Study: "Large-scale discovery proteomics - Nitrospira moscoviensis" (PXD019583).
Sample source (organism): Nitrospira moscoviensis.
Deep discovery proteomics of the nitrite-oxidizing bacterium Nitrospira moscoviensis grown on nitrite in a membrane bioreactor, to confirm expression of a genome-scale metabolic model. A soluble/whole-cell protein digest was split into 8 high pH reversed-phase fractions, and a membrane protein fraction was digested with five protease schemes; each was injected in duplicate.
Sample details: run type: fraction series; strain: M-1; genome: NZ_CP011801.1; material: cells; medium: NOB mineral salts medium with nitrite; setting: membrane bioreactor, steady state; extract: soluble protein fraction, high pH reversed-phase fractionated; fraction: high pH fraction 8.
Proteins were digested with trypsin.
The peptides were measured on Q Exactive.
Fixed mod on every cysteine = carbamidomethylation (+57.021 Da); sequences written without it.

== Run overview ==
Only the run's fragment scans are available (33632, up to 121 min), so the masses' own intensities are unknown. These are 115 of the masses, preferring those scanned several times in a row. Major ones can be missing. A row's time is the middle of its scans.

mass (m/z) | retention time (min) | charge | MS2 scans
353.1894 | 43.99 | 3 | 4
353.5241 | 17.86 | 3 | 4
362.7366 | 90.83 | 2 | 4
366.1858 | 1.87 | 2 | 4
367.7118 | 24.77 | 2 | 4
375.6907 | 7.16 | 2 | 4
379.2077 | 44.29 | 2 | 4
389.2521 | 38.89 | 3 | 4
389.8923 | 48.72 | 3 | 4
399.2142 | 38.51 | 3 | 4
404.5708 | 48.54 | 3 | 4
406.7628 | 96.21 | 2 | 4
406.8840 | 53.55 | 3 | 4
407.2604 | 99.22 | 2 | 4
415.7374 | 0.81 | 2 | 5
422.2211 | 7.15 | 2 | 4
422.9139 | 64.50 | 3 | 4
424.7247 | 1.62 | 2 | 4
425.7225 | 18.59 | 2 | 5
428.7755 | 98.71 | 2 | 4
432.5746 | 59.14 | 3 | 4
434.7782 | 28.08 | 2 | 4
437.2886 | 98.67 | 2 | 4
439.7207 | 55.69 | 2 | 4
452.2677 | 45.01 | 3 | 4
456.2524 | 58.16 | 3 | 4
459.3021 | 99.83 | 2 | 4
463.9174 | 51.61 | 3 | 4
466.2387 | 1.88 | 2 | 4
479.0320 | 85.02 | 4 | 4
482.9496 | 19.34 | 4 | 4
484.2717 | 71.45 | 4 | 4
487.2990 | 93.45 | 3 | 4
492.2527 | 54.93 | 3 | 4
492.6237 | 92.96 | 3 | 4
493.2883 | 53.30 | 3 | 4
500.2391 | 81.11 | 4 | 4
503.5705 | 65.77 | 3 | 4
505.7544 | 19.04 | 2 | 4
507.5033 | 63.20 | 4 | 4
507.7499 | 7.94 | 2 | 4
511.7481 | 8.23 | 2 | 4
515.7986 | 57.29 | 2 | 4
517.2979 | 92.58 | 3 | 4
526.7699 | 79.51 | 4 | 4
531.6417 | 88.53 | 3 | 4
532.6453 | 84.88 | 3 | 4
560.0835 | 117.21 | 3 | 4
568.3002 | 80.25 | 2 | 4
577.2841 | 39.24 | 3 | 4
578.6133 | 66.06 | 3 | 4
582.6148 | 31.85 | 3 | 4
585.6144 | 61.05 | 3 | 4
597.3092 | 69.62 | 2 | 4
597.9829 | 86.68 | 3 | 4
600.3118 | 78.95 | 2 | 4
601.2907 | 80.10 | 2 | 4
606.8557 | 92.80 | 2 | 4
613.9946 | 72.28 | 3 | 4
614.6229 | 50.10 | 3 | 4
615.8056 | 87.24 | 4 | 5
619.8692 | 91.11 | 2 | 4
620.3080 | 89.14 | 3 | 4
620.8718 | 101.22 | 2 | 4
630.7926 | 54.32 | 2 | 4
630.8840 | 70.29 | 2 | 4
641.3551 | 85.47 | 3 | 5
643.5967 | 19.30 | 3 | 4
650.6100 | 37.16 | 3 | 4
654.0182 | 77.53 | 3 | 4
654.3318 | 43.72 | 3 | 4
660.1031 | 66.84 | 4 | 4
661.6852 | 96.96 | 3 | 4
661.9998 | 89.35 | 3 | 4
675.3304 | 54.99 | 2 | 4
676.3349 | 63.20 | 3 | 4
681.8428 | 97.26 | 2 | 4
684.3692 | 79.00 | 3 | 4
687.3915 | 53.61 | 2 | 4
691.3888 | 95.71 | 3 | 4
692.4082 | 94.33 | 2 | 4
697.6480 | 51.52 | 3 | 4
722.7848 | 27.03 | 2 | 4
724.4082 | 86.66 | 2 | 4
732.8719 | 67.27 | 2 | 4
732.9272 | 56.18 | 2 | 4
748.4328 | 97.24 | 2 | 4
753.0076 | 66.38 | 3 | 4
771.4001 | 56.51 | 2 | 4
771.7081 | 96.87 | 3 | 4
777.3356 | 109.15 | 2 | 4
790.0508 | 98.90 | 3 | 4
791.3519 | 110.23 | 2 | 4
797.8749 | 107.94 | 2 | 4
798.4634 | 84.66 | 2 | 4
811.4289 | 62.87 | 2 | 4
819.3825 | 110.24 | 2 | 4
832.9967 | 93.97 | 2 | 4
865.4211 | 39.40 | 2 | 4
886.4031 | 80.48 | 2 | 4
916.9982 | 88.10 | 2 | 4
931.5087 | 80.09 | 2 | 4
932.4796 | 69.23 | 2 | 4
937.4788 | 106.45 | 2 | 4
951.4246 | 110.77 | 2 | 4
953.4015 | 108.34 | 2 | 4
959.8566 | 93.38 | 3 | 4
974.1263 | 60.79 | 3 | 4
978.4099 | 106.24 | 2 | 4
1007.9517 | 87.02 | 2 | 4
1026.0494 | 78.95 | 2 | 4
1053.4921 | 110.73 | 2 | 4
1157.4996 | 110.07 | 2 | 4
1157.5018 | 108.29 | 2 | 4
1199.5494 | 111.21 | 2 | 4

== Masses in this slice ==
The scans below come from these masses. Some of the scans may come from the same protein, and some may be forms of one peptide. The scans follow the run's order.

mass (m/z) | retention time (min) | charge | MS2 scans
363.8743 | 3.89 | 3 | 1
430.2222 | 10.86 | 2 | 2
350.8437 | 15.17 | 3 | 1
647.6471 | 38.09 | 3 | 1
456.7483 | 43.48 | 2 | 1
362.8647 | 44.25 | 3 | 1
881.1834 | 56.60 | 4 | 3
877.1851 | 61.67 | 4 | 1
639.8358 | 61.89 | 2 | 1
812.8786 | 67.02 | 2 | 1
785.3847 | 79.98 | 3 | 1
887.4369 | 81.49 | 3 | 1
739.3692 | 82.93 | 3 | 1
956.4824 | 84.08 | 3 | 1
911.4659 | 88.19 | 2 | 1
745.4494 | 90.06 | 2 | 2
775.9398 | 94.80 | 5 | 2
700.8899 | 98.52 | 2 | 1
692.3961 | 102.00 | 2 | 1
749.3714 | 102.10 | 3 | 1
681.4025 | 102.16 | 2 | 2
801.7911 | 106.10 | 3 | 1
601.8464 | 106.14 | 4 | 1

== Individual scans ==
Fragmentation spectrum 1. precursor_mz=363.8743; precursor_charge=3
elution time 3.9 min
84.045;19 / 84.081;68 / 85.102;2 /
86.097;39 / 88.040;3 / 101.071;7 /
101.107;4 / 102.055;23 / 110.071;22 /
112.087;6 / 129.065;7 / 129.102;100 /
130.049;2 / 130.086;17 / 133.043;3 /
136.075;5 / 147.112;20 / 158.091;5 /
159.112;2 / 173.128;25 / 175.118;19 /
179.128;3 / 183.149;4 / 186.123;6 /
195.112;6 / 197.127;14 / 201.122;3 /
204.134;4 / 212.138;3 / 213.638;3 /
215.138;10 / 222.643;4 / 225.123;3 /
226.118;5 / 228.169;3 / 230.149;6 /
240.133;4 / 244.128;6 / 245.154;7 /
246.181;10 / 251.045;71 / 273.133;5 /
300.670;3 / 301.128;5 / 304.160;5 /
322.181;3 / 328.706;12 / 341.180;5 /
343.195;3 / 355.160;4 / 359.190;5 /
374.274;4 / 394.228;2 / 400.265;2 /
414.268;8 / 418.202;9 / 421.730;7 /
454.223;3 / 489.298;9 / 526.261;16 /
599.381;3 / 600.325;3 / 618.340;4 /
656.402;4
Possible identities:
#1 TKELEDKVK (confident, 99%)
Protein: Uncharacterized protein (NITMOv2_0954, A0A0K2G8V4)
Peaks accounted for:
84.045;19 [imm. E-H2O] / 84.081;68 [imm. K-NH3] / 85.102;2 [none] /
86.097;39 [imm. L/I] / 88.040;3 [imm. D] / 101.071;7 [none] /
101.107;4 [imm. K] / 102.055;23 [imm. E] / 110.071;22 [none] /
112.087;6 [none] / 129.065;7 [none] / 129.102;100 [y1-H2O] /
130.049;2 [none] / 130.086;17 [y1-NH3] / 133.043;3 [none] /
136.075;5 [none] / 147.112;20 [y1] / 158.091;5 [none] /
159.112;2 [none] / 173.128;25 [none] / 175.118;19 [none] /
179.128;3 [y3-NH3^2] / 183.149;4 [none] / 186.123;6 [none] /
195.112;6 [none] / 197.127;14 [none] / 201.122;3 [none] /
204.134;4 [none] / 212.138;3 [b2-H2O] / 213.638;3 [none] /
215.138;10 [none] / 222.643;4 [none] / 225.123;3 [none] /
226.118;5 [none] / 228.169;3 [y2-H2O] / 230.149;6 [b2] /
240.133;4 [none] / 244.128;6 [none] / 245.154;7 [y4^2] /
246.181;10 [y2] / 251.045;71 [none] / 273.133;5 [none] /
300.670;3 [y5-H2O^2] / 301.128;5 [none] / 304.160;5 [none] /
322.181;3 [none] / 328.706;12 [none] / 341.180;5 [b3-H2O] /
343.195;3 [int. DKV] / 355.160;4 [none] / 359.190;5 [b3] /
374.274;4 [y3] / 394.228;2 [none] / 400.265;2 [none] /
414.268;8 [none] / 418.202;9 [none] / 421.730;7 [y7-H2O^2] /
454.223;3 [none] / 489.298;9 [y4] / 526.261;16 [none] /
599.381;3 [none] / 600.325;3 [y5-H2O] / 618.340;4 [y5] /
656.402;4 [none]

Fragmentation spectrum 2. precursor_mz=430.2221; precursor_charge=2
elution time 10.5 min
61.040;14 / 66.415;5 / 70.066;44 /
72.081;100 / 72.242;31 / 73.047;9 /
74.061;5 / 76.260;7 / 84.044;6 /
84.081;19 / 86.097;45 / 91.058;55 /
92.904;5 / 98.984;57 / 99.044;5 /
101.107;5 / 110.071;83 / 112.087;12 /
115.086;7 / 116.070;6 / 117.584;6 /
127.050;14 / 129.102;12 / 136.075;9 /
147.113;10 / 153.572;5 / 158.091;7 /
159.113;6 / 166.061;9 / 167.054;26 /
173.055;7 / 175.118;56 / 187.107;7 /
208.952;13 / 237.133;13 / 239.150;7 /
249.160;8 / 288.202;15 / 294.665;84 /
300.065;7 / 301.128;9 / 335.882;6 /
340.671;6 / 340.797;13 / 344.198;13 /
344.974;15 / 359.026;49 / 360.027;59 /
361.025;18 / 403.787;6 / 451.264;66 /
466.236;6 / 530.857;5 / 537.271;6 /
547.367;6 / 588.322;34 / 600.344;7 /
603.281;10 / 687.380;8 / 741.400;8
Possible identities:
#1 GDVHYIR (confident, 98%)
Protein: Protein YrdA (yrdA, A0A0K2G6T3)
Peaks accounted for:
61.040;14 [none] / 66.415;5 [none] / 70.066;44 [none] /
72.081;100 [imm. V] / 72.242;31 [none] / 73.047;9 [none] /
74.061;5 [none] / 76.260;7 [none] / 84.044;6 [none] /
84.081;19 [none] / 86.097;45 [imm. L/I] / 91.058;55 [none] /
92.904;5 [none] / 98.984;57 [none] / 99.044;5 [none] /
101.107;5 [none] / 110.071;83 [imm. H] / 112.087;12 [imm. R-NH3] /
115.086;7 [none] / 116.070;6 [none] / 117.584;6 [none] /
127.050;14 [none] / 129.102;12 [none] / 136.075;9 [imm. Y] /
147.113;10 [none] / 153.572;5 [none] / 158.091;7 [y1-NH3] /
159.113;6 [none] / 166.061;9 [none] / 167.054;26 [none] /
173.055;7 [b2] / 175.118;56 [y1] / 187.107;7 [none] /
208.952;13 [none] / 237.133;13 [int. VH] / 239.150;7 [none] /
249.160;8 [none] / 288.202;15 [y2] / 294.665;84 [y4^2] /
300.065;7 [none] / 301.128;9 [int. HY] / 335.882;6 [none] /
340.671;6 [none] / 340.797;13 [none] / 344.198;13 [y5^2] /
344.974;15 [none] / 359.026;49 [none] / 360.027;59 [none] /
361.025;18 [none] / 403.787;6 [none] / 451.264;66 [y3] /
466.236;6 [none] / 530.857;5 [none] / 537.271;6 [none] /
547.367;6 [none] / 588.322;34 [y4] / 600.344;7 [none] /
603.281;10 [none] / 687.380;8 [none] / 741.400;8 [none]

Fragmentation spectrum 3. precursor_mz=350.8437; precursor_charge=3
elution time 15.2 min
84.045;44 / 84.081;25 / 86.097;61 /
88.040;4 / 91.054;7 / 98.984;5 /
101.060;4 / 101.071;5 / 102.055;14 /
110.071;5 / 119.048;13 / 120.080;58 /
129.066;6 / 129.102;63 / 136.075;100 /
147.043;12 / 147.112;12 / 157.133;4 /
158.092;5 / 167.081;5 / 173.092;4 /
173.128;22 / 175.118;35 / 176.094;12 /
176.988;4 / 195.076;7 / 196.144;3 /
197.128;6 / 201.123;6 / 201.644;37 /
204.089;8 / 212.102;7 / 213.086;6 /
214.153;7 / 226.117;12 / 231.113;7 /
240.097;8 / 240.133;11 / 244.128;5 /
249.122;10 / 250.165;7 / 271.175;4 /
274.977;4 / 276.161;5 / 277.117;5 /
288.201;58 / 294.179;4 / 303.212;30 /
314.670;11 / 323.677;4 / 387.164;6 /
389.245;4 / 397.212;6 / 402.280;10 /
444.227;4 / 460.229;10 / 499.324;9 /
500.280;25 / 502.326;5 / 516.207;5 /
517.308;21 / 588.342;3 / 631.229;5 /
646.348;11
Possible identities:
#1 QEFEDVKR (confident, 99%)
Protein: Uncharacterized protein (NITMOv2_0954, A0A0K2G8V4)
Peaks accounted for:
84.045;44 [imm. E-H2O] / 84.081;25 [imm. K-NH3] / 86.097;61 [none] /
88.040;4 [imm. D] / 91.054;7 [none] / 98.984;5 [none] /
101.060;4 [none] / 101.071;5 [a1] / 102.055;14 [imm. E] /
110.071;5 [none] / 119.048;13 [none] / 120.080;58 [imm. F] /
129.066;6 [none] / 129.102;63 [none] / 136.075;100 [none] /
147.043;12 [none] / 147.112;12 [none] / 157.133;4 [none] /
158.092;5 [y1-NH3] / 167.081;5 [none] / 173.092;4 [none] /
173.128;22 [none] / 175.118;35 [y1] / 176.094;12 [none] /
176.988;4 [none] / 195.076;7 [none] / 196.144;3 [none] /
197.128;6 [none] / 201.123;6 [none] / 201.644;37 [y3^2] /
204.089;8 [none] / 212.102;7 [none] / 213.086;6 [none] /
214.153;7 [none] / 226.117;12 [none] / 231.113;7 [none] /
240.097;8 [b2-H2O] / 240.133;11 [none] / 244.128;5 [none] /
249.122;10 [none] / 250.165;7 [none] / 271.175;4 [none] /
274.977;4 [none] / 276.161;5 [none] / 277.117;5 [none] /
288.201;58 [none] / 294.179;4 [none] / 303.212;30 [y2] /
314.670;11 [y5-H2O^2] / 323.677;4 [y5^2] / 387.164;6 [b3-H2O] /
389.245;4 [none] / 397.212;6 [y6^2] / 402.280;10 [y3] /
444.227;4 [none] / 460.229;10 [none] / 499.324;9 [none] /
500.280;25 [y4-NH3] / 502.326;5 [none] / 516.207;5 [b4-H2O] /
517.308;21 [y4] / 588.342;3 [none] / 631.229;5 [b5-H2O] /
646.348;11 [y5]

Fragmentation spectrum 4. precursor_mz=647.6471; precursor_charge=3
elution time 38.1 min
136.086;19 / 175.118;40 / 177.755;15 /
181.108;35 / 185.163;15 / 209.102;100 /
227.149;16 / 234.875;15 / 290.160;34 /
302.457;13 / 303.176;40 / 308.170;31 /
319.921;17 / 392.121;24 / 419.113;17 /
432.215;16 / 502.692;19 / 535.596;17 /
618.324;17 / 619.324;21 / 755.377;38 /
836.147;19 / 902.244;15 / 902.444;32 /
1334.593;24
Possible identities:
#1 HAVISVGCSQFHSVEQR (confident, 99%)
Protein: Putative Transcriptional regulator, Crp/Fnr family (NITMOv2_3278, A0A0K2GFE2)
Peaks accounted for:
136.086;19 [none] / 175.118;40 [y1] / 177.755;15 [none] /
181.108;35 [a2] / 185.163;15 [none] / 209.102;100 [b2] /
227.149;16 [none] / 234.875;15 [none] / 290.160;34 [b3-H2O] /
302.457;13 [none] / 303.176;40 [y2] / 308.170;31 [b3] /
319.921;17 [none] / 392.121;24 [none] / 419.113;17 [none] /
432.215;16 [y3] / 502.692;19 [none] / 535.596;17 [none] /
618.324;17 [y5] / 619.324;21 [none] / 755.377;38 [y6] /
836.147;19 [none] / 902.244;15 [none] / 902.444;32 [y7] /
1334.593;24 [y11]

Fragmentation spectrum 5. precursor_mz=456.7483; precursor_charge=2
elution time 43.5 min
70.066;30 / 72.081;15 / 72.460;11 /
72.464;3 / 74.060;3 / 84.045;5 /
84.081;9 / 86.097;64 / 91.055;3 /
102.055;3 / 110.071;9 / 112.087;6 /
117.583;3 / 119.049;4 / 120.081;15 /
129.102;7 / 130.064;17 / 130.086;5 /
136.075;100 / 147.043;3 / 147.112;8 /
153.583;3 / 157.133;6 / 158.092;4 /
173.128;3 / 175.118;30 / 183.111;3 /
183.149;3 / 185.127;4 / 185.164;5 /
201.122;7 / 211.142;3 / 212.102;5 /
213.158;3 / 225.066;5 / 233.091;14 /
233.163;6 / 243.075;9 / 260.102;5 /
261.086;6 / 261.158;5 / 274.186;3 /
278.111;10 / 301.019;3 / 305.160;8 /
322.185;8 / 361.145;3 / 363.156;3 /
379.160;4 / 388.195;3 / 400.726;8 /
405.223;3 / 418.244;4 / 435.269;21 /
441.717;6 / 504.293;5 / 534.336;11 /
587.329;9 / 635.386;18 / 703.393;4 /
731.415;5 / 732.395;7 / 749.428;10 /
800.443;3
Possible identities:
#1 YNTVLFR (confident, 99%)
Protein: Putative Transcriptional regulator, Crp/Fnr family (NITMOv2_3278, A0A0K2GFE2)
Peaks accounted for:
70.066;30 [none] / 72.081;15 [imm. V] / 72.460;11 [none] /
72.464;3 [none] / 74.060;3 [imm. T] / 84.045;5 [none] /
84.081;9 [none] / 86.097;64 [imm. L/I] / 91.055;3 [none] /
102.055;3 [none] / 110.071;9 [none] / 112.087;6 [imm. R-NH3] /
117.583;3 [none] / 119.049;4 [none] / 120.081;15 [imm. F] /
129.102;7 [none] / 130.064;17 [none] / 130.086;5 [none] /
136.075;100 [imm. Y] / 147.043;3 [none] / 147.112;8 [none] /
153.583;3 [none] / 157.133;6 [none] / 158.092;4 [y1-NH3] /
173.128;3 [int. TV-CO] / 175.118;30 [y1] / 183.111;3 [int. TV-H2O] /
183.149;3 [none] / 185.127;4 [none] / 185.164;5 [int. VL-CO] /
201.122;7 [int. TV] / 211.142;3 [none] / 212.102;5 [none] /
213.158;3 [int. VL] / 225.066;5 [none] / 233.091;14 [none] /
233.163;6 [int. LF-CO] / 243.075;9 [none] / 260.102;5 [b2-H2O] /
261.086;6 [b2-NH3] / 261.158;5 [int. LF] / 274.186;3 [none] /
278.111;10 [b2] / 301.019;3 [none] / 305.160;8 [y2-NH3] /
322.185;8 [y2] / 361.145;3 [b3-H2O] / 363.156;3 [none] /
379.160;4 [b3] / 388.195;3 [none] / 400.726;8 [none] /
405.223;3 [none] / 418.244;4 [y3-NH3] / 435.269;21 [y3] /
441.717;6 [none] / 504.293;5 [none] / 534.336;11 [y4] /
587.329;9 [none] / 635.386;18 [y5] / 703.393;4 [none] /
731.415;5 [y6-H2O] / 732.395;7 [y6-NH3] / 749.428;10 [y6] /
800.443;3 [none]

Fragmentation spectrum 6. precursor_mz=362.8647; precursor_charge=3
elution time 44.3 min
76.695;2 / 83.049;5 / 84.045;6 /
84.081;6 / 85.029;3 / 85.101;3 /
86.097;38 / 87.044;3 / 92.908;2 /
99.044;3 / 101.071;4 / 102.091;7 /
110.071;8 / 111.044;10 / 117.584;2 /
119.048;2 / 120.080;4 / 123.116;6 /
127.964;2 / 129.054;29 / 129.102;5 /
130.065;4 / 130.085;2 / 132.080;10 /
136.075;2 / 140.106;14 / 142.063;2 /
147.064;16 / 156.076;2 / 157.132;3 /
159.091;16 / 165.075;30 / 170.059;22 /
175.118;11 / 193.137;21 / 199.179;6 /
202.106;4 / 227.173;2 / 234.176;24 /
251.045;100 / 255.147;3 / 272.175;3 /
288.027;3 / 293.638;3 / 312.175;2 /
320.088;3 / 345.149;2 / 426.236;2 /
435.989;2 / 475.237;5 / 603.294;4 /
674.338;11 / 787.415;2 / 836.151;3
Possible identities:
#1 WLLAQYHR (confident, 99%)
Protein: Putative Transcriptional regulator, Crp/Fnr family (NITMOv2_3278, A0A0K2GFE2)
Peaks accounted for:
76.695;2 [none] / 83.049;5 [none] / 84.045;6 [imm. Q-NH3] /
84.081;6 [none] / 85.029;3 [none] / 85.101;3 [none] /
86.097;38 [imm. L/I] / 87.044;3 [none] / 92.908;2 [none] /
99.044;3 [none] / 101.071;4 [imm. Q] / 102.091;7 [none] /
110.071;8 [imm. H] / 111.044;10 [none] / 117.584;2 [none] /
119.048;2 [none] / 120.080;4 [none] / 123.116;6 [none] /
127.964;2 [none] / 129.054;29 [none] / 129.102;5 [none] /
130.065;4 [none] / 130.085;2 [none] / 132.080;10 [none] /
136.075;2 [imm. Y] / 140.106;14 [none] / 142.063;2 [none] /
147.064;16 [none] / 156.076;2 [none] / 157.132;3 [none] /
159.091;16 [imm. W] / 165.075;30 [none] / 170.059;22 [none] /
175.118;11 [y1] / 193.137;21 [none] / 199.179;6 [none] /
202.106;4 [none] / 227.173;2 [none] / 234.176;24 [none] /
251.045;100 [none] / 255.147;3 [none] / 272.175;3 [a2] /
288.027;3 [none] / 293.638;3 [y4-NH3^2] / 312.175;2 [y2] /
320.088;3 [none] / 345.149;2 [none] / 426.236;2 [none] /
435.989;2 [none] / 475.237;5 [y3] / 603.294;4 [y4] /
674.338;11 [y5] / 787.415;2 [y6] / 836.151;3 [none]

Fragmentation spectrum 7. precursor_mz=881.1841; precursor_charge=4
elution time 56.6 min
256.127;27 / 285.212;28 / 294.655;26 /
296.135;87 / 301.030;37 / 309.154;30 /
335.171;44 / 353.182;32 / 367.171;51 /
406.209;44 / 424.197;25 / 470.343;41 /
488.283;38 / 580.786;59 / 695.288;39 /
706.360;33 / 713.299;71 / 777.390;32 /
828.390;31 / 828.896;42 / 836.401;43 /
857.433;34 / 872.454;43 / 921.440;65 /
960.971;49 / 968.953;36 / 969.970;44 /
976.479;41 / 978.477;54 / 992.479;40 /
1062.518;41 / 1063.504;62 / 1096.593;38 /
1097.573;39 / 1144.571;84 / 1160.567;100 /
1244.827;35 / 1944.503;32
Possible identities:
#1 SHAAGGMTPPAALTPSHAPSVPAPSAPAAGSAAM[Oxidation]NINK (fairly confident, 90%)
Protein: Uncharacterized protein (NITMOv2_0954, A0A0K2G8V4)
Peaks accounted for:
256.127;27 [int. APS] / 285.212;28 [none] / 294.655;26 [none] /
296.135;87 [b3] / 301.030;37 [none] / 309.154;30 [none] /
335.171;44 [none] / 353.182;32 [int. PAPS] / 367.171;51 [b4] /
406.209;44 [none] / 424.197;25 [b5] / 470.343;41 [none] /
488.283;38 [y4] / 580.786;59 [y12^2] / 695.288;39 [b8-H2O] /
706.360;33 [y6] / 713.299;71 [b8] / 777.390;32 [y7] /
828.390;31 [b18^2] / 828.896;42 [b18^2 M+1] / 836.401;43 [none] /
857.433;34 [none] / 872.454;43 [y28^3] / 921.440;65 [y9] /
960.971;49 [b21-H2O^2] / 968.953;36 [none] / 969.970;44 [b21^2] /
976.479;41 [none] / 978.477;54 [none] / 992.479;40 [y10] /
1062.518;41 [none] / 1063.504;62 [y11] / 1096.593;38 [none] /
1097.573;39 [none] / 1144.571;84 [b13-H2O] / 1160.567;100 [y12] /
1244.827;35 [none] / 1944.503;32 [none]

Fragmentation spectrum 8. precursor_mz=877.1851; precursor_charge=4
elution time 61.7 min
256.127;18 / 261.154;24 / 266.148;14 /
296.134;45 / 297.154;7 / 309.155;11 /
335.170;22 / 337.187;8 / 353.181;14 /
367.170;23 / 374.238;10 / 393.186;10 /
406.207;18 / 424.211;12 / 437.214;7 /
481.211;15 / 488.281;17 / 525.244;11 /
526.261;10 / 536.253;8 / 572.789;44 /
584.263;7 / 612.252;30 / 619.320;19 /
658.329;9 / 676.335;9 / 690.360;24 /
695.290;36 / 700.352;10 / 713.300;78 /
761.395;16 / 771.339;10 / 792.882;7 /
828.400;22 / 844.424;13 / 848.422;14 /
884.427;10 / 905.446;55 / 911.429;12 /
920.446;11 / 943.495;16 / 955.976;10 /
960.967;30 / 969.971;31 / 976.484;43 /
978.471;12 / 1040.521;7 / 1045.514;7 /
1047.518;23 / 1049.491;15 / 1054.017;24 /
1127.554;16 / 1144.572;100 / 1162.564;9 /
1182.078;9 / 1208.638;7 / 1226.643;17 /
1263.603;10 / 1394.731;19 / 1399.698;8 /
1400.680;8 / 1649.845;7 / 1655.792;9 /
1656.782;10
Against scan 7, the neutral mass is about 16.00 Da lighter. The peaks in common include that scan's b3, b4, b8, b18^2, b21^2 and y4. Shifted by that mass: that scan's y6 to 690.360, y7 to 761.395, y9 to 905.446, y10 to 976.484, y11 to 1047.518.
Possible identities:
#1 SHAAGGMTPPAALTPSHAPSVPAPSAPAAGSAAMNINK (confident, 99%)
Protein: Uncharacterized protein (NITMOv2_0954, A0A0K2G8V4)
Peaks accounted for:
256.127;18 [int. APS] / 261.154;24 [y2] / 266.148;14 [int. PPA] /
296.134;45 [b3] / 297.154;7 [int. PAAG] / 309.155;11 [none] /
335.170;22 [none] / 337.187;8 [int. PPAA] / 353.181;14 [int. PAPS] /
367.170;23 [b4] / 374.238;10 [y3] / 393.186;10 [int. PSHA] /
406.207;18 [none] / 424.211;12 [none] / 437.214;7 [none] /
481.211;15 [b6] / 488.281;17 [y4] / 525.244;11 [b12^2] /
526.261;10 [none] / 536.253;8 [none] / 572.789;44 [y12^2] /
584.263;7 [none] / 612.252;30 [b7] / 619.320;19 [y5] /
658.329;9 [none] / 676.335;9 [none] / 690.360;24 [y6] /
695.290;36 [b8-H2O] / 700.352;10 [y15^2] / 713.300;78 [b8] /
761.395;16 [y7] / 771.339;10 [none] / 792.882;7 [b17^2] /
828.400;22 [b18^2] / 844.424;13 [none] / 848.422;14 [y8] /
884.427;10 [none] / 905.446;55 [y9] / 911.429;12 [b20-H2O^2] /
920.446;11 [b20^2] / 943.495;16 [none] / 955.976;10 [none] /
960.967;30 [b21-H2O^2] / 969.971;31 [b21^2] / 976.484;43 [y10] /
978.471;12 [none] / 1040.521;7 [none] / 1045.514;7 [none] /
1047.518;23 [y11] / 1049.491;15 [b12] / 1054.017;24 [b23^2] /
1127.554;16 [y12-NH3] / 1144.572;100 [y12] / 1162.564;9 [b13] /
1182.078;9 [none] / 1208.638;7 [none] / 1226.643;17 [none] /
1263.603;10 [b14] / 1394.731;19 [none] / 1399.698;8 [y15] /
1400.680;8 [none] / 1649.845;7 [none] / 1655.792;9 [b18] /
1656.782;10 [b18 M+1]

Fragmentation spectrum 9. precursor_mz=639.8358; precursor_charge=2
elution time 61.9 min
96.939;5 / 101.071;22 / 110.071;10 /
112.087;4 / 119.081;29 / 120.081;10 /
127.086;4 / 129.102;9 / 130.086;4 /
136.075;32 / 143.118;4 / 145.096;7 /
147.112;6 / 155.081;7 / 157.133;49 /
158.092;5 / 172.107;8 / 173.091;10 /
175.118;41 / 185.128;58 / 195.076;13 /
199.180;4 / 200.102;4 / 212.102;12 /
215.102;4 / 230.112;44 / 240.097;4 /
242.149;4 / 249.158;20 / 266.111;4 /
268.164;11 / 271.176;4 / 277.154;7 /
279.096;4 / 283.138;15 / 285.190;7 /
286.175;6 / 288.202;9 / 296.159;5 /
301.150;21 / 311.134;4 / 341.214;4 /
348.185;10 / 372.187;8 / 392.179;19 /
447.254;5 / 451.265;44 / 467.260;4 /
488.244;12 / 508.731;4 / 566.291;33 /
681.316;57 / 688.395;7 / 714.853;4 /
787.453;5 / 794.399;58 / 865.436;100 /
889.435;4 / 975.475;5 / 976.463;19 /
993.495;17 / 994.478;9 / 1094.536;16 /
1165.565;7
Possible identities:
#1 LATQAIDDYLR (confident, 99%)
Protein: Putative Transcriptional regulator, Crp/Fnr family (NITMOv2_3278, A0A0K2GFE2)
Peaks accounted for:
96.939;5 [none] / 101.071;22 [imm. Q] / 110.071;10 [none] /
112.087;4 [imm. R-NH3] / 119.081;29 [none] / 120.081;10 [none] /
127.086;4 [none] / 129.102;9 [none] / 130.086;4 [none] /
136.075;32 [imm. Y] / 143.118;4 [none] / 145.096;7 [int. AT-CO] /
147.112;6 [none] / 155.081;7 [int. AT-H2O] / 157.133;49 [a2] /
158.092;5 [y1-NH3] / 172.107;8 [int. QA-CO] / 173.091;10 [int. AT] /
175.118;41 [y1] / 185.128;58 [b2] / 195.076;13 [none] /
199.180;4 [none] / 200.102;4 [int. QA] / 212.102;12 [int. TQ-H2O] /
215.102;4 [none] / 230.112;44 [int. TQ] / 240.097;4 [none] /
242.149;4 [none] / 249.158;20 [int. YL-CO] / 266.111;4 [none] /
268.164;11 [b3-H2O] / 271.176;4 [y2-NH3] / 277.154;7 [int. YL] /
279.096;4 [int. DY] / 283.138;15 [int. ATQ-H2O] / 285.190;7 [none] /
286.175;6 [b3] / 288.202;9 [y2] / 296.159;5 [none] /
301.150;21 [int. ATQ] / 311.134;4 [none] / 341.214;4 [none] /
348.185;10 [none] / 372.187;8 [int. ATQA] / 392.179;19 [int. DYL] /
447.254;5 [none] / 451.265;44 [y3] / 467.260;4 [b5-H2O] /
488.244;12 [y8-H2O^2] / 508.731;4 [none] / 566.291;33 [y4] /
681.316;57 [y5] / 688.395;7 [none] / 714.853;4 [none] /
787.453;5 [none] / 794.399;58 [y6] / 865.436;100 [y7] /
889.435;4 [none] / 975.475;5 [none] / 976.463;19 [y8-NH3] /
993.495;17 [y8] / 994.478;9 [none] / 1094.536;16 [y9] /
1165.565;7 [none]

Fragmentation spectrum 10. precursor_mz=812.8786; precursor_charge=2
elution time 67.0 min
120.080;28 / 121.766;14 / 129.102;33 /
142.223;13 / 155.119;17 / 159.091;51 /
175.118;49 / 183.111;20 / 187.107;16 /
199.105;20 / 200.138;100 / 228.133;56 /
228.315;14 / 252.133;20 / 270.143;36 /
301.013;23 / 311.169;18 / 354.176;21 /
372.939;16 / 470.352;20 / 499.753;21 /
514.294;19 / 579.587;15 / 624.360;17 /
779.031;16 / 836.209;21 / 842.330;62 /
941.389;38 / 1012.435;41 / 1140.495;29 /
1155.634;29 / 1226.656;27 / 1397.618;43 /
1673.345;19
Possible identities:
#1 NISGLQAVACECFR (fairly confident, 90%)
Protein: Putative Transcriptional regulator, Crp/Fnr family (NITMOv2_3278, A0A0K2GFE2)
Peaks accounted for:
120.080;28 [imm. F] / 121.766;14 [none] / 129.102;33 [none] /
142.223;13 [none] / 155.119;17 [none] / 159.091;51 [none] /
175.118;49 [y1] / 183.111;20 [none] / 187.107;16 [none] /
199.105;20 [none] / 200.138;100 [a2] / 228.133;56 [b2] /
228.315;14 [none] / 252.133;20 [none] / 270.143;36 [none] /
301.013;23 [none] / 311.169;18 [none] / 354.176;21 [b4-H2O] /
372.939;16 [none] / 470.352;20 [none] / 499.753;21 [none] /
514.294;19 [none] / 579.587;15 [none] / 624.360;17 [none] /
779.031;16 [none] / 836.209;21 [none] / 842.330;62 [y6] /
941.389;38 [y7] / 1012.435;41 [y8] / 1140.495;29 [y9] /
1155.634;29 [none] / 1226.656;27 [none] / 1397.618;43 [y12] /
1673.345;19 [none]

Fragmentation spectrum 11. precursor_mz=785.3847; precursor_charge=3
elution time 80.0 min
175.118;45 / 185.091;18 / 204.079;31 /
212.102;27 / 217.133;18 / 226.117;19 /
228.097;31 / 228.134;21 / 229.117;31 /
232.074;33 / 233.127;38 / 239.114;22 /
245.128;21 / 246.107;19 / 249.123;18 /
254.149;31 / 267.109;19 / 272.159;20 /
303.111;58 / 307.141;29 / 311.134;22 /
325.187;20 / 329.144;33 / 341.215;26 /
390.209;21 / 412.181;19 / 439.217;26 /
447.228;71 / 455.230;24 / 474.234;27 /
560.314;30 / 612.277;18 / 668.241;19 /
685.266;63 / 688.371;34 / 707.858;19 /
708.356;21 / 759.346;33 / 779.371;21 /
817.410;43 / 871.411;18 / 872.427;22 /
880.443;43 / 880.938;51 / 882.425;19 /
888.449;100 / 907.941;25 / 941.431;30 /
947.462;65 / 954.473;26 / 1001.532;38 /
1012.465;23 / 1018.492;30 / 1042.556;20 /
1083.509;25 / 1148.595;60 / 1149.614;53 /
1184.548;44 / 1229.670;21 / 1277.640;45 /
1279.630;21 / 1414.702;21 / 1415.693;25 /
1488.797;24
Possible identities:
#1 TGSTTFPFTHEFIAEQLGSQR (confident, 99%)
Protein: Putative Transcriptional regulator, Crp/Fnr family (NITMOv2_3278, A0A0K2GFE2)
Peaks accounted for:
175.118;45 [y1] / 185.091;18 [none] / 204.079;31 [none] /
212.102;27 [none] / 217.133;18 [none] / 226.117;19 [none] /
228.097;31 [b3-H2O] / 228.134;21 [none] / 229.117;31 [none] /
232.074;33 [none] / 233.127;38 [none] / 239.114;22 [none] /
245.128;21 [none] / 246.107;19 [b3] / 249.123;18 [none] /
254.149;31 [none] / 267.109;19 [none] / 272.159;20 [none] /
303.111;58 [none] / 307.141;29 [none] / 311.134;22 [none] /
325.187;20 [none] / 329.144;33 [b4-H2O] / 341.215;26 [none] /
390.209;21 [y3] / 412.181;19 [none] / 439.217;26 [none] /
447.228;71 [y4] / 455.230;24 [none] / 474.234;27 [none] /
560.314;30 [y5] / 612.277;18 [int. PFTHE] / 668.241;19 [none] /
685.266;63 [none] / 688.371;34 [y6] / 707.858;19 [y12^2] /
708.356;21 [y12^2 M+1] / 759.346;33 [int. PFTHEF] / 779.371;21 [prec-H2O^3] /
817.410;43 [y7] / 871.411;18 [y8-NH3] / 872.427;22 [none] /
880.443;43 [y15^2] / 880.938;51 [y15^2 M+1] / 882.425;19 [none] /
888.449;100 [y8] / 907.941;25 [none] / 941.431;30 [none] /
947.462;65 [none] / 954.473;26 [none] / 1001.532;38 [y9] /
1012.465;23 [none] / 1018.492;30 [none] / 1042.556;20 [none] /
1083.509;25 [none] / 1148.595;60 [y10] / 1149.614;53 [none] /
1184.548;44 [none] / 1229.670;21 [none] / 1277.640;45 [y11] /
1279.630;21 [none] / 1414.702;21 [y12] / 1415.693;25 [y12 M+1] /
1488.797;24 [none]
Likely interfering peptide: GITITAAATTCFWR, charge 2, m/z 784.90; its peaks: b3 272.159, y7 941.431, y8 1012.465, y10 1184.548

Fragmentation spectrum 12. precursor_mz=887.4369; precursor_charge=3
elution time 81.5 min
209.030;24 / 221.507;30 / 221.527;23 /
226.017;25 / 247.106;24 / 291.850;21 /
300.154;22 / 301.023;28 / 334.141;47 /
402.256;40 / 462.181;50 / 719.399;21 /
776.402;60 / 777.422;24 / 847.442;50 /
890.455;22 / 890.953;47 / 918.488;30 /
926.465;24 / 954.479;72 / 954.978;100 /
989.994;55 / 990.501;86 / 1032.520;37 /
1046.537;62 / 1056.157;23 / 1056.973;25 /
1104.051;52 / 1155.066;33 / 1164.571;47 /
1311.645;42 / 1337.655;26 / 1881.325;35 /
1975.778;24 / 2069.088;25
Possible identities: none found

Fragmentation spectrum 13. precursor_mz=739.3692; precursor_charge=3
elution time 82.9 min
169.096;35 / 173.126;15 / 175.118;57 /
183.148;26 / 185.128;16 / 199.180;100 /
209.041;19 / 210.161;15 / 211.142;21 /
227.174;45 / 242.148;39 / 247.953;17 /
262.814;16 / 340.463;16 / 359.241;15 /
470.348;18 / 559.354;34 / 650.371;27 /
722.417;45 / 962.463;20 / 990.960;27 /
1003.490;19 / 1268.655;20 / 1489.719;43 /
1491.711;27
Possible identities:
#1 LLYEAHPGDYATYYSLALR (fairly confident, 90%)
Protein: Polymerase beta nucleotidyltransferase domain-containing protein (NITMOv2_2741, A0A0K2GDX1)
Peaks accounted for:
169.096;35 [none] / 173.126;15 [none] / 175.118;57 [y1] /
183.148;26 [none] / 185.128;16 [int. LA] / 199.180;100 [a2] /
209.041;19 [none] / 210.161;15 [none] / 211.142;21 [none] /
227.174;45 [b2] / 242.148;39 [none] / 247.953;17 [none] /
262.814;16 [none] / 340.463;16 [none] / 359.241;15 [y3] /
470.348;18 [none] / 559.354;34 [y5] / 650.371;27 [none] /
722.417;45 [y6] / 962.463;20 [none] / 990.960;27 [none] /
1003.490;19 [none] / 1268.655;20 [none] / 1489.719;43 [y13] /
1491.711;27 [none]

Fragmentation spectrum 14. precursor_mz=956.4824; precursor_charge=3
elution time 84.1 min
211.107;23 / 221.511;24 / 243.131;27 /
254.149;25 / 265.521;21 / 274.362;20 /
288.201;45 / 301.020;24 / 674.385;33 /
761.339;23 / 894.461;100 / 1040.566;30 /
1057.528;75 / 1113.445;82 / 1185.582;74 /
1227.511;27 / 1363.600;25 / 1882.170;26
Possible identities:
#1 ATVTETLVHCQATGLVQYGYGTVELR selected as M+1 (tentative, 60%)
Protein: Putative Transcriptional regulator, Crp/Fnr family (NITMOv2_3278, A0A0K2GFE2), if the peptide is right
Peaks accounted for:
211.107;23 [none] / 221.511;24 [none] / 243.131;27 [int. EL] /
254.149;25 [b3-H2O] / 265.521;21 [none] / 274.362;20 [none] /
288.201;45 [y2] / 301.020;24 [none] / 674.385;33 [y6] /
761.339;23 [none] / 894.461;100 [y8] / 1040.566;30 [none] /
1057.528;75 [y9] / 1113.445;82 [none] / 1185.582;74 [y10] /
1227.511;27 [none] / 1363.600;25 [none] / 1882.170;26 [none]

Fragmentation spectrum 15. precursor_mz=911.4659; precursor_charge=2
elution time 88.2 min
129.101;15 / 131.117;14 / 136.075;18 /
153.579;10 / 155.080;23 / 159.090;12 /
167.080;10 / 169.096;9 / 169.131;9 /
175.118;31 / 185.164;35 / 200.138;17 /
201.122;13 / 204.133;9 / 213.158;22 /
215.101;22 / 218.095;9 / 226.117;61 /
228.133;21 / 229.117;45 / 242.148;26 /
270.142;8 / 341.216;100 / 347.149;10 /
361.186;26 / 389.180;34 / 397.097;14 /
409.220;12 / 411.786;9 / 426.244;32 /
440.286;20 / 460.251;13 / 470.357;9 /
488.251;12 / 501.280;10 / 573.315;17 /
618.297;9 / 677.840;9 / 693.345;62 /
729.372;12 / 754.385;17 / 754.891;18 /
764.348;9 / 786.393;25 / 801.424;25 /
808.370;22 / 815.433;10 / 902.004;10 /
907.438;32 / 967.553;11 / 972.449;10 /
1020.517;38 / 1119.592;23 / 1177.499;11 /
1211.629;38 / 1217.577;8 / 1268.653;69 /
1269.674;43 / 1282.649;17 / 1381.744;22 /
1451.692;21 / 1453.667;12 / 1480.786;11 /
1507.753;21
Possible identities: unknown
Several fragments fit a peptide of similar m/z: VIQVIGPVVDVEFPPGR, charge 2, m/z 911.01; its peaks: y1 175.118, b2 213.158, b3 341.216, y4 426.244, b4 440.286, y5 573.315, y7 801.424, y13 1381.744

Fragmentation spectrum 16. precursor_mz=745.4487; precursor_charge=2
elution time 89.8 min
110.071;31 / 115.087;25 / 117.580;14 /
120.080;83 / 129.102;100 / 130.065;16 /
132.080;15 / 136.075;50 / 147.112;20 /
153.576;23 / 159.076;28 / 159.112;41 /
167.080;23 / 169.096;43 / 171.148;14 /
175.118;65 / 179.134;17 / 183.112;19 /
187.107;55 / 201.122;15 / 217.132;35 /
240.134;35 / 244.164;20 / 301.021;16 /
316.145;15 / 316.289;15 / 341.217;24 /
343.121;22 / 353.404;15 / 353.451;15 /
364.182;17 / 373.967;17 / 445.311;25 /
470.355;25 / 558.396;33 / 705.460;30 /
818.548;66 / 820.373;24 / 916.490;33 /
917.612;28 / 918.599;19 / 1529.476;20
Possible identities:
#1 VSASDLVLFLGLKK (confident, 99%)
Protein: Uncharacterized protein (NITMOv2_0954, A0A0K2G8V4)
Peaks accounted for:
110.071;31 [none] / 115.087;25 [none] / 117.580;14 [none] /
120.080;83 [imm. F] / 129.102;100 [y1-H2O] / 130.065;16 [none] /
132.080;15 [none] / 136.075;50 [none] / 147.112;20 [y1] /
153.576;23 [none] / 159.076;28 [none] / 159.112;41 [a2] /
167.080;23 [none] / 169.096;43 [b2-H2O] / 171.148;14 [none] /
175.118;65 [none] / 179.134;17 [none] / 183.112;19 [none] /
187.107;55 [b2] / 201.122;15 [none] / 217.132;35 [none] /
240.134;35 [b3-H2O] / 244.164;20 [none] / 301.021;16 [none] /
316.145;15 [none] / 316.289;15 [none] / 341.217;24 [none] /
343.121;22 [none] / 353.404;15 [none] / 353.451;15 [none] /
364.182;17 [none] / 373.967;17 [none] / 445.311;25 [y4] /
470.355;25 [none] / 558.396;33 [y5] / 705.460;30 [y6] /
818.548;66 [y7] / 820.373;24 [none] / 916.490;33 [none] /
917.612;28 [y8] / 918.599;19 [none] / 1529.476;20 [none]

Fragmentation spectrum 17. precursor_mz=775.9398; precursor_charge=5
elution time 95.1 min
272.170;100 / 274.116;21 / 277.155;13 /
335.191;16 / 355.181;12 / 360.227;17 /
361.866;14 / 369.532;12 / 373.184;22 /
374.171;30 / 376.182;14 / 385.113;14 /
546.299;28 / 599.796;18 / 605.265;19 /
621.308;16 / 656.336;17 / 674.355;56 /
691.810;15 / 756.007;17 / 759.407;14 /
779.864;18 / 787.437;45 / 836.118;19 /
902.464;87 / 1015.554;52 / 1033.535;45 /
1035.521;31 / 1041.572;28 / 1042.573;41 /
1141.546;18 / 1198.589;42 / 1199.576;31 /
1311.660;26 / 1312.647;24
Possible identities: no confident match

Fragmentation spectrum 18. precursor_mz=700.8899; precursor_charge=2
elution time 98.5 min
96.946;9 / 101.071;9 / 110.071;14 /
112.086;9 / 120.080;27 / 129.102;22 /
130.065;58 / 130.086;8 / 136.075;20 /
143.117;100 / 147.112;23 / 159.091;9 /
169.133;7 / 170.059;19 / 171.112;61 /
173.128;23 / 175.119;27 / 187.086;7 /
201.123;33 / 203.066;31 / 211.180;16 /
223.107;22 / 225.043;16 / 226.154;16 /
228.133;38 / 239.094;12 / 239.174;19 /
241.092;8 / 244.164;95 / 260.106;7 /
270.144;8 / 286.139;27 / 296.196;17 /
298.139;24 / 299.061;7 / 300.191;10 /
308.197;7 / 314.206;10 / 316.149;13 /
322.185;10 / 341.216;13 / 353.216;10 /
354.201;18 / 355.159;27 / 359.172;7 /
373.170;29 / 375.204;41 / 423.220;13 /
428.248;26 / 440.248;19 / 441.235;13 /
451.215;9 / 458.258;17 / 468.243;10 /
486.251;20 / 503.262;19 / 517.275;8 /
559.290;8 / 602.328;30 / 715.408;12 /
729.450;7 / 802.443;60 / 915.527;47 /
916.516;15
Possible identities:
#1 GLDSLLSIVQMPK (confident, 99%)
Protein: N5-carboxyaminoimidazole ribonucleotide mutase (purE, A0A0K2GI72)
Peaks accounted for:
96.946;9 [none] / 101.071;9 [imm. Q] / 110.071;14 [none] /
112.086;9 [none] / 120.080;27 [none] / 129.102;22 [y1-H2O] /
130.065;58 [none] / 130.086;8 [y1-NH3] / 136.075;20 [none] /
143.117;100 [a2] / 147.112;23 [y1] / 159.091;9 [none] /
169.133;7 [none] / 170.059;19 [none] / 171.112;61 [b2] /
173.128;23 [int. SL-CO] / 175.119;27 [none] / 187.086;7 [none] /
201.123;33 [int. SL] / 203.066;31 [int. DS] / 211.180;16 [none] /
223.107;22 [none] / 225.043;16 [none] / 226.154;16 [y2-H2O] /
228.133;38 [int. VQ] / 239.094;12 [none] / 239.174;19 [none] /
241.092;8 [none] / 244.164;95 [y2] / 260.106;7 [int. QM] /
270.144;8 [none] / 286.139;27 [b3] / 296.196;17 [int. SLL-H2O] /
298.139;24 [int. LDS-H2O] / 299.061;7 [none] / 300.191;10 [int. SIV] /
308.197;7 [none] / 314.206;10 [int. SLL] / 316.149;13 [int. LDS] /
322.185;10 [none] / 341.216;13 [int. IVQ] / 353.216;10 [none] /
354.201;18 [none] / 355.159;27 [b4-H2O] / 359.172;7 [int. VQM] /
373.170;29 [b4] / 375.204;41 [y3] / 423.220;13 [none] /
428.248;26 [int. SIVQ] / 440.248;19 [none] / 441.235;13 [none] /
451.215;9 [none] / 458.258;17 [a5] / 468.243;10 [b5-H2O] /
486.251;20 [b5] / 503.262;19 [y4] / 517.275;8 [none] /
559.290;8 [none] / 602.328;30 [y5] / 715.408;12 [y6] /
729.450;7 [none] / 802.443;60 [y7] / 915.527;47 [y8] /
916.516;15 [none]

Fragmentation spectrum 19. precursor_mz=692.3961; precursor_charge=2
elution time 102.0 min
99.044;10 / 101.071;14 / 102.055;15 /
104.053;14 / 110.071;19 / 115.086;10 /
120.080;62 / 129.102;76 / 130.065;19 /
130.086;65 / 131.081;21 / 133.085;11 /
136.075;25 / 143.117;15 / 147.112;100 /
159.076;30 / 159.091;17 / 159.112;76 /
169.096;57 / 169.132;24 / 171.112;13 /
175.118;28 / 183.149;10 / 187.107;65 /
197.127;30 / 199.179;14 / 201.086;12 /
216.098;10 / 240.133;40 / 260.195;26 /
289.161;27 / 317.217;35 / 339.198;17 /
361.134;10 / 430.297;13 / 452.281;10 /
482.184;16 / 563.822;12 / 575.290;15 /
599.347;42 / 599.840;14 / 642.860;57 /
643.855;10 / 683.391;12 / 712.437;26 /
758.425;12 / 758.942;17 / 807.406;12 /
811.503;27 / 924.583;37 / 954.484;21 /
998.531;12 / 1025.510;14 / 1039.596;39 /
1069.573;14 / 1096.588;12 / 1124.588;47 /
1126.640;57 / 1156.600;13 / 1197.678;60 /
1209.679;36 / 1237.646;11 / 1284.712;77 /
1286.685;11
Possible identities: no peptide assigned

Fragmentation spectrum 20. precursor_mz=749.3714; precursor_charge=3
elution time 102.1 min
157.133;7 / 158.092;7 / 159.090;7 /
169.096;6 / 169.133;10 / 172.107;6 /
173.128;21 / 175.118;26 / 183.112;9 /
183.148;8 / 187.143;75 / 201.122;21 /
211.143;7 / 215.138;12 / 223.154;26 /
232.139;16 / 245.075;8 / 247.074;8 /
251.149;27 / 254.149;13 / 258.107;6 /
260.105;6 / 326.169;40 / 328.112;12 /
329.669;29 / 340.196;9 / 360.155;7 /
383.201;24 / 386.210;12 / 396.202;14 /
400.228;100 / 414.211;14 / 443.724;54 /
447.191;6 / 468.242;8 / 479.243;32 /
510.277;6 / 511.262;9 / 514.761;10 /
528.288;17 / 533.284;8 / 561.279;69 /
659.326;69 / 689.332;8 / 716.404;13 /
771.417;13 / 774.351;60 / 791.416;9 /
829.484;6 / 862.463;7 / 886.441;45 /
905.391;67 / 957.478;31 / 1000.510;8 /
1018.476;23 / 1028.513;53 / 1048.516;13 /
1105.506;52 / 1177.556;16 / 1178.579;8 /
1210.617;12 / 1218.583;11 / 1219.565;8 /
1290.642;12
Possible identities:
#1 HIYFPLDAAISLMDMQPAGR (confident, 99%)
Protein: Putative Transcriptional regulator, Crp/Fnr family (NITMOv2_3278, A0A0K2GFE2)
Peaks accounted for:
157.133;7 [none] / 158.092;7 [y1-NH3] / 159.090;7 [none] /
169.096;6 [int. PA] / 169.133;10 [none] / 172.107;6 [none] /
173.128;21 [int. IS-CO] / 175.118;26 [y1] / 183.112;9 [int. IS-H2O] /
183.148;8 [int. PL-CO] / 187.143;75 [none] / 201.122;21 [int. IS] /
211.143;7 [int. PL] / 215.138;12 [none] / 223.154;26 [a2] /
232.139;16 [y2] / 245.075;8 [none] / 247.074;8 [int. MD] /
251.149;27 [b2] / 254.149;13 [none] / 258.107;6 [int. DAA] /
260.105;6 [int. MQ] / 326.169;40 [int. PLD] / 328.112;12 [none] /
329.669;29 [b5^2] / 340.196;9 [none] / 360.155;7 [int. LMD] /
383.201;24 [y4-NH3] / 386.210;12 [b6^2] / 396.202;14 [b3-H2O] /
400.228;100 [y4] / 414.211;14 [b3] / 443.724;54 [b7^2] /
447.191;6 [int. SLMD] / 468.242;8 [int. PLDAA] / 479.243;32 [b8^2] /
510.277;6 [none] / 511.262;9 [y5-NH3] / 514.761;10 [b9^2] /
528.288;17 [y5] / 533.284;8 [a4] / 561.279;69 [b4] /
659.326;69 [y6] / 689.332;8 [none] / 716.404;13 [none] /
771.417;13 [b6] / 774.351;60 [y7] / 791.416;9 [none] /
829.484;6 [none] / 862.463;7 [none] / 886.441;45 [b7] /
905.391;67 [y8] / 957.478;31 [b8] / 1000.510;8 [none] /
1018.476;23 [y9] / 1028.513;53 [b9] / 1048.516;13 [none] /
1105.506;52 [y10] / 1177.556;16 [none] / 1178.579;8 [none] /
1210.617;12 [b11-H2O] / 1218.583;11 [y11] / 1219.565;8 [none] /
1290.642;12 [none]

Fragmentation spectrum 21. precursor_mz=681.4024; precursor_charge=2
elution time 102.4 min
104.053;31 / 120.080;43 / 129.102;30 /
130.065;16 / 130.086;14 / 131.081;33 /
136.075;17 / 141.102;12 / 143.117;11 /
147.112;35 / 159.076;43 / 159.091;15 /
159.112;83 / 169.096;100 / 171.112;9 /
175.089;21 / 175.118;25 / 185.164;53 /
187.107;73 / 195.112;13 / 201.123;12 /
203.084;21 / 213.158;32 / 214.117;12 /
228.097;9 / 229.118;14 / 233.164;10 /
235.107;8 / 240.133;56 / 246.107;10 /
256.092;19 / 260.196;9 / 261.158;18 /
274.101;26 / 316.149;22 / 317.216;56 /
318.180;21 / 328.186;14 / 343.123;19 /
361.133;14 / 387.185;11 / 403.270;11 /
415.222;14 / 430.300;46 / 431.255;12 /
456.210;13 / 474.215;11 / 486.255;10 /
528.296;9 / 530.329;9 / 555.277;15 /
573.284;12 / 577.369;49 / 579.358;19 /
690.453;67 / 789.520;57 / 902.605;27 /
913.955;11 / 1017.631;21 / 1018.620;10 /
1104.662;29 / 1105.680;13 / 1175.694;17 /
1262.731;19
Against scan 16, the neutral mass is about 128.09 Da lighter. Recurring here: that scan's b2 and y1. Moved by the same mass: scan 16's y4 to 317.216 (y3 here), y5 to 430.300 (y4 here), y6 to 577.369 (y5 here), y7 to 690.453 (y6 here), y8 to 789.520 (y7 here).
Possible identities:
#1 VSASDLVLFLGLK (confident, 99%)
Protein: Uncharacterized protein (NITMOv2_0954, A0A0K2G8V4)
Peaks accounted for:
104.053;31 [none] / 120.080;43 [imm. F] / 129.102;30 [y1-H2O] /
130.065;16 [none] / 130.086;14 [y1-NH3] / 131.081;33 [int. SA-CO] /
136.075;17 [none] / 141.102;12 [none] / 143.117;11 [int. LG-CO] /
147.112;35 [y1] / 159.076;43 [int. SA] / 159.091;15 [none] /
159.112;83 [a2] / 169.096;100 [b2-H2O] / 171.112;9 [int. LG] /
175.089;21 [none] / 175.118;25 [none] / 185.164;53 [int. LV-CO] /
187.107;73 [b2] / 195.112;13 [none] / 201.123;12 [int. DL-CO] /
203.084;21 [none] / 213.158;32 [int. LV] / 214.117;12 [none] /
228.097;9 [int. SAS-H2O] / 229.118;14 [int. DL] / 233.164;10 [int. LF-CO] /
235.107;8 [none] / 240.133;56 [b3-H2O] / 246.107;10 [int. SAS] /
256.092;19 [int. ASD-H2O] / 260.196;9 [y2] / 261.158;18 [int. LF] /
274.101;26 [int. ASD] / 316.149;22 [int. SDL] / 317.216;56 [y3] /
318.180;21 [int. FLG] / 328.186;14 [int. DLV] / 343.123;19 [none] /
361.133;14 [int. SASD] / 387.185;11 [int. ASDL] / 403.270;11 [none] /
415.222;14 [none] / 430.300;46 [y4] / 431.255;12 [none] /
456.210;13 [none] / 474.215;11 [none] / 486.255;10 [none] /
528.296;9 [none] / 530.329;9 [none] / 555.277;15 [b6-H2O] /
573.284;12 [b6] / 577.369;49 [y5] / 579.358;19 [none] /
690.453;67 [y6] / 789.520;57 [y7] / 902.605;27 [y8] /
913.955;11 [none] / 1017.631;21 [y9] / 1018.620;10 [none] /
1104.662;29 [y10] / 1105.680;13 [none] / 1175.694;17 [y11] /
1262.731;19 [y12]

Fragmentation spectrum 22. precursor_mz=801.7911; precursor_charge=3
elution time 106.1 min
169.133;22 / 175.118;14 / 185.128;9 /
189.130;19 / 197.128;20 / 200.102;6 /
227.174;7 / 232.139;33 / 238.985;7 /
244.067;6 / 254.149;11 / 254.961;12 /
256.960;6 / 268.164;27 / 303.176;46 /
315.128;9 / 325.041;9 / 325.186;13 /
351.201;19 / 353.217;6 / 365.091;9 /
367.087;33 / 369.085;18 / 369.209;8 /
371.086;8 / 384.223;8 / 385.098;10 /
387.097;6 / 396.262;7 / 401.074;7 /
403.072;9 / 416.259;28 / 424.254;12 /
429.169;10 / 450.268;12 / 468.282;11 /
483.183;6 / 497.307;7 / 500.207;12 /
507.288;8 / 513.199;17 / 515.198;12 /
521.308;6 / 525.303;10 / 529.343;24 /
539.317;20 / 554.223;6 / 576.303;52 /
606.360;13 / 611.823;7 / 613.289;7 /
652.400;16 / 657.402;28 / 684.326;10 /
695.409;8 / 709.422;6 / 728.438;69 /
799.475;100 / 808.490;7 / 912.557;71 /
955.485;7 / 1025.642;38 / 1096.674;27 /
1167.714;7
Possible identities:
#1 GVPVATVAIGGAENAALLAAQILAGR (confident, 99%)
Protein: N5-carboxyaminoimidazole ribonucleotide mutase (purE, A0A0K2GI72)
Peaks accounted for:
169.133;22 [int. VP-CO] / 175.118;14 [y1] / 185.128;9 [int. AI] /
189.130;19 [none] / 197.128;20 [int. VP] / 200.102;6 [int. AQ] /
227.174;7 [int. LL] / 232.139;33 [y2] / 238.985;7 [none] /
244.067;6 [none] / 254.149;11 [b3] / 254.961;12 [none] /
256.960;6 [none] / 268.164;27 [int. PVA] / 303.176;46 [y3] /
315.128;9 [int. AEN] / 325.041;9 [none] / 325.186;13 [none] /
351.201;19 [none] / 353.217;6 [b4] / 365.091;9 [none] /
367.087;33 [none] / 369.085;18 [none] / 369.209;8 [int. PVAT] /
371.086;8 [none] / 384.223;8 [int. LAAQ] / 385.098;10 [none] /
387.097;6 [none] / 396.262;7 [a5] / 401.074;7 [none] /
403.072;9 [none] / 416.259;28 [y4] / 424.254;12 [b5] /
429.169;10 [none] / 450.268;12 [none] / 468.282;11 [int. PVATV] /
483.183;6 [none] / 497.307;7 [a6] / 500.207;12 [none] /
507.288;8 [b6-H2O] / 513.199;17 [none] / 515.198;12 [none] /
521.308;6 [none] / 525.303;10 [b6] / 529.343;24 [y5] /
539.317;20 [int. PVATVA] / 554.223;6 [none] / 576.303;52 [none] /
606.360;13 [b7-H2O] / 611.823;7 [none] / 613.289;7 [none] /
652.400;16 [none] / 657.402;28 [y6] / 684.326;10 [none] /
695.409;8 [b8] / 709.422;6 [none] / 728.438;69 [y7] /
799.475;100 [y8] / 808.490;7 [b9] / 912.557;71 [y9] /
955.485;7 [none] / 1025.642;38 [y10] / 1096.674;27 [y11] /
1167.714;7 [y12]

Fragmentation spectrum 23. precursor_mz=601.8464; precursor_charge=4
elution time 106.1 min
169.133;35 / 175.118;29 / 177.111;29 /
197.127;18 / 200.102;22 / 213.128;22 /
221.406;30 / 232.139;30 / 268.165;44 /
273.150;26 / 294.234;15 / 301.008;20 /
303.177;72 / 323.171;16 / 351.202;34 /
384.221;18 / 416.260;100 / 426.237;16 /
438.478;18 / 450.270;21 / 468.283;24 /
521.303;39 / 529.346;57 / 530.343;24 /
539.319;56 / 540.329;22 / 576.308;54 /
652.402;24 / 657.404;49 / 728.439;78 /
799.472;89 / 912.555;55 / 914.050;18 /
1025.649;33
Possible identities:
#1 GVPVATVAIGGAENAALLAAQILAGR selected as M+1 (fairly confident, 90%)
Protein: N5-carboxyaminoimidazole ribonucleotide mutase (purE, A0A0K2GI72)
Peaks accounted for:
169.133;35 [int. VP-CO] / 175.118;29 [y1] / 177.111;29 [none] /
197.127;18 [int. VP] / 200.102;22 [int. AQ] / 213.128;22 [none] /
221.406;30 [none] / 232.139;30 [y2] / 268.165;44 [int. PVA] /
273.150;26 [none] / 294.234;15 [none] / 301.008;20 [none] /
303.177;72 [y3] / 323.171;16 [none] / 351.202;34 [none] /
384.221;18 [int. LAAQ] / 416.260;100 [y4] / 426.237;16 [none] /
438.478;18 [none] / 450.270;21 [none] / 468.283;24 [int. PVATV] /
521.303;39 [none] / 529.346;57 [y5] / 530.343;24 [none] /
539.319;56 [int. PVATVA] / 540.329;22 [y11-NH3^2] / 576.308;54 [none] /
652.402;24 [none] / 657.404;49 [y6] / 728.439;78 [y7] /
799.472;89 [y8] / 912.555;55 [y9] / 914.050;18 [none] /
1025.649;33 [y10]

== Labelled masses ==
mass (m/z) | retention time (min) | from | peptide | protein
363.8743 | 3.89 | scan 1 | TKELEDKVK | Uncharacterized protein (A0A0K2G8V4)
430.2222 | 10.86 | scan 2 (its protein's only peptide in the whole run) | GDVHYIR | yrdA (rests on one peptide)
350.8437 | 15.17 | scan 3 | QEFEDVKR | Uncharacterized protein (A0A0K2G8V4)
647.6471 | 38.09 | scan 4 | HAVISVGCSQFHSVEQR | Putative Transcriptional regulator, Crp/Fnr family (A0A0K2GFE2)
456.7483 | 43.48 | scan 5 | YNTVLFR | Putative Transcriptional regulator, Crp/Fnr family (A0A0K2GFE2)
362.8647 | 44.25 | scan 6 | WLLAQYHR | Putative Transcriptional regulator, Crp/Fnr family (A0A0K2GFE2)
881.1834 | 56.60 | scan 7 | SHAAGGMTPPAALTPSHAPSVPAPSAPAAGSAAM[Oxidation]NINK | Uncharacterized protein (A0A0K2G8V4)
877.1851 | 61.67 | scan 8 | SHAAGGMTPPAALTPSHAPSVPAPSAPAAGSAAMNINK | Uncharacterized protein (A0A0K2G8V4)
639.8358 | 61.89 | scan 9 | LATQAIDDYLR | Putative Transcriptional regulator, Crp/Fnr family (A0A0K2GFE2)
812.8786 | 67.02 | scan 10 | NISGLQAVACECFR | Putative Transcriptional regulator, Crp/Fnr family (A0A0K2GFE2)
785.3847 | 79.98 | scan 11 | TGSTTFPFTHEFIAEQLGSQR | Putative Transcriptional regulator, Crp/Fnr family (A0A0K2GFE2)
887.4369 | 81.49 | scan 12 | unknown | -
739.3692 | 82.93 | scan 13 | LLYEAHPGDYATYYSLALR | Polymerase beta nucleotidyltransferase domain-containing protein (A0A0K2GDX1)
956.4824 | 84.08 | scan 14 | ATVTETLVHCQATGLVQYGYGTVELR selected as M+1 (uncertain) | Putative Transcriptional regulator, Crp/Fnr family (A0A0K2GFE2), if the peptide is right
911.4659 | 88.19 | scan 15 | unknown | -
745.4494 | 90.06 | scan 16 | VSASDLVLFLGLKK | Uncharacterized protein (A0A0K2G8V4)
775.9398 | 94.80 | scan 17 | unknown | -
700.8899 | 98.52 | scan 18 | GLDSLLSIVQMPK | purE
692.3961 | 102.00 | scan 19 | unknown | -
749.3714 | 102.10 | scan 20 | HIYFPLDAAISLMDMQPAGR | Putative Transcriptional regulator, Crp/Fnr family (A0A0K2GFE2)
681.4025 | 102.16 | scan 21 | VSASDLVLFLGLK | Uncharacterized protein (A0A0K2G8V4)
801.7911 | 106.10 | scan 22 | GVPVATVAIGGAENAALLAAQILAGR | purE
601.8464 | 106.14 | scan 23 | GVPVATVAIGGAENAALLAAQILAGR selected as M+1 | purE

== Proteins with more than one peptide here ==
- Scans 1, 3, 7, 8, 16 and 21: 5 peptides of Uncharacterized protein (NITMOv2_0954, A0A0K2G8V4). These scans cover residues 92-100, 111-118 and 138-189 of its 229 residues.
- Scans 4, 5, 6, 9, 10, 11 and 20: 7 peptides of Putative Transcriptional regulator, Crp/Fnr family (NITMOv2_3278, A0A0K2GFE2). These scans cover residues 46-65, 126-149, 153-181 and 208-232 of its 239 residues. Scan 14 may belong here too.
- Scans 18, 22 and 23: 2 peptides of N5-carboxyaminoimidazole ribonucleotide mutase (purE, A0A0K2GI72). These scans cover residues 116-154 of its 196 residues.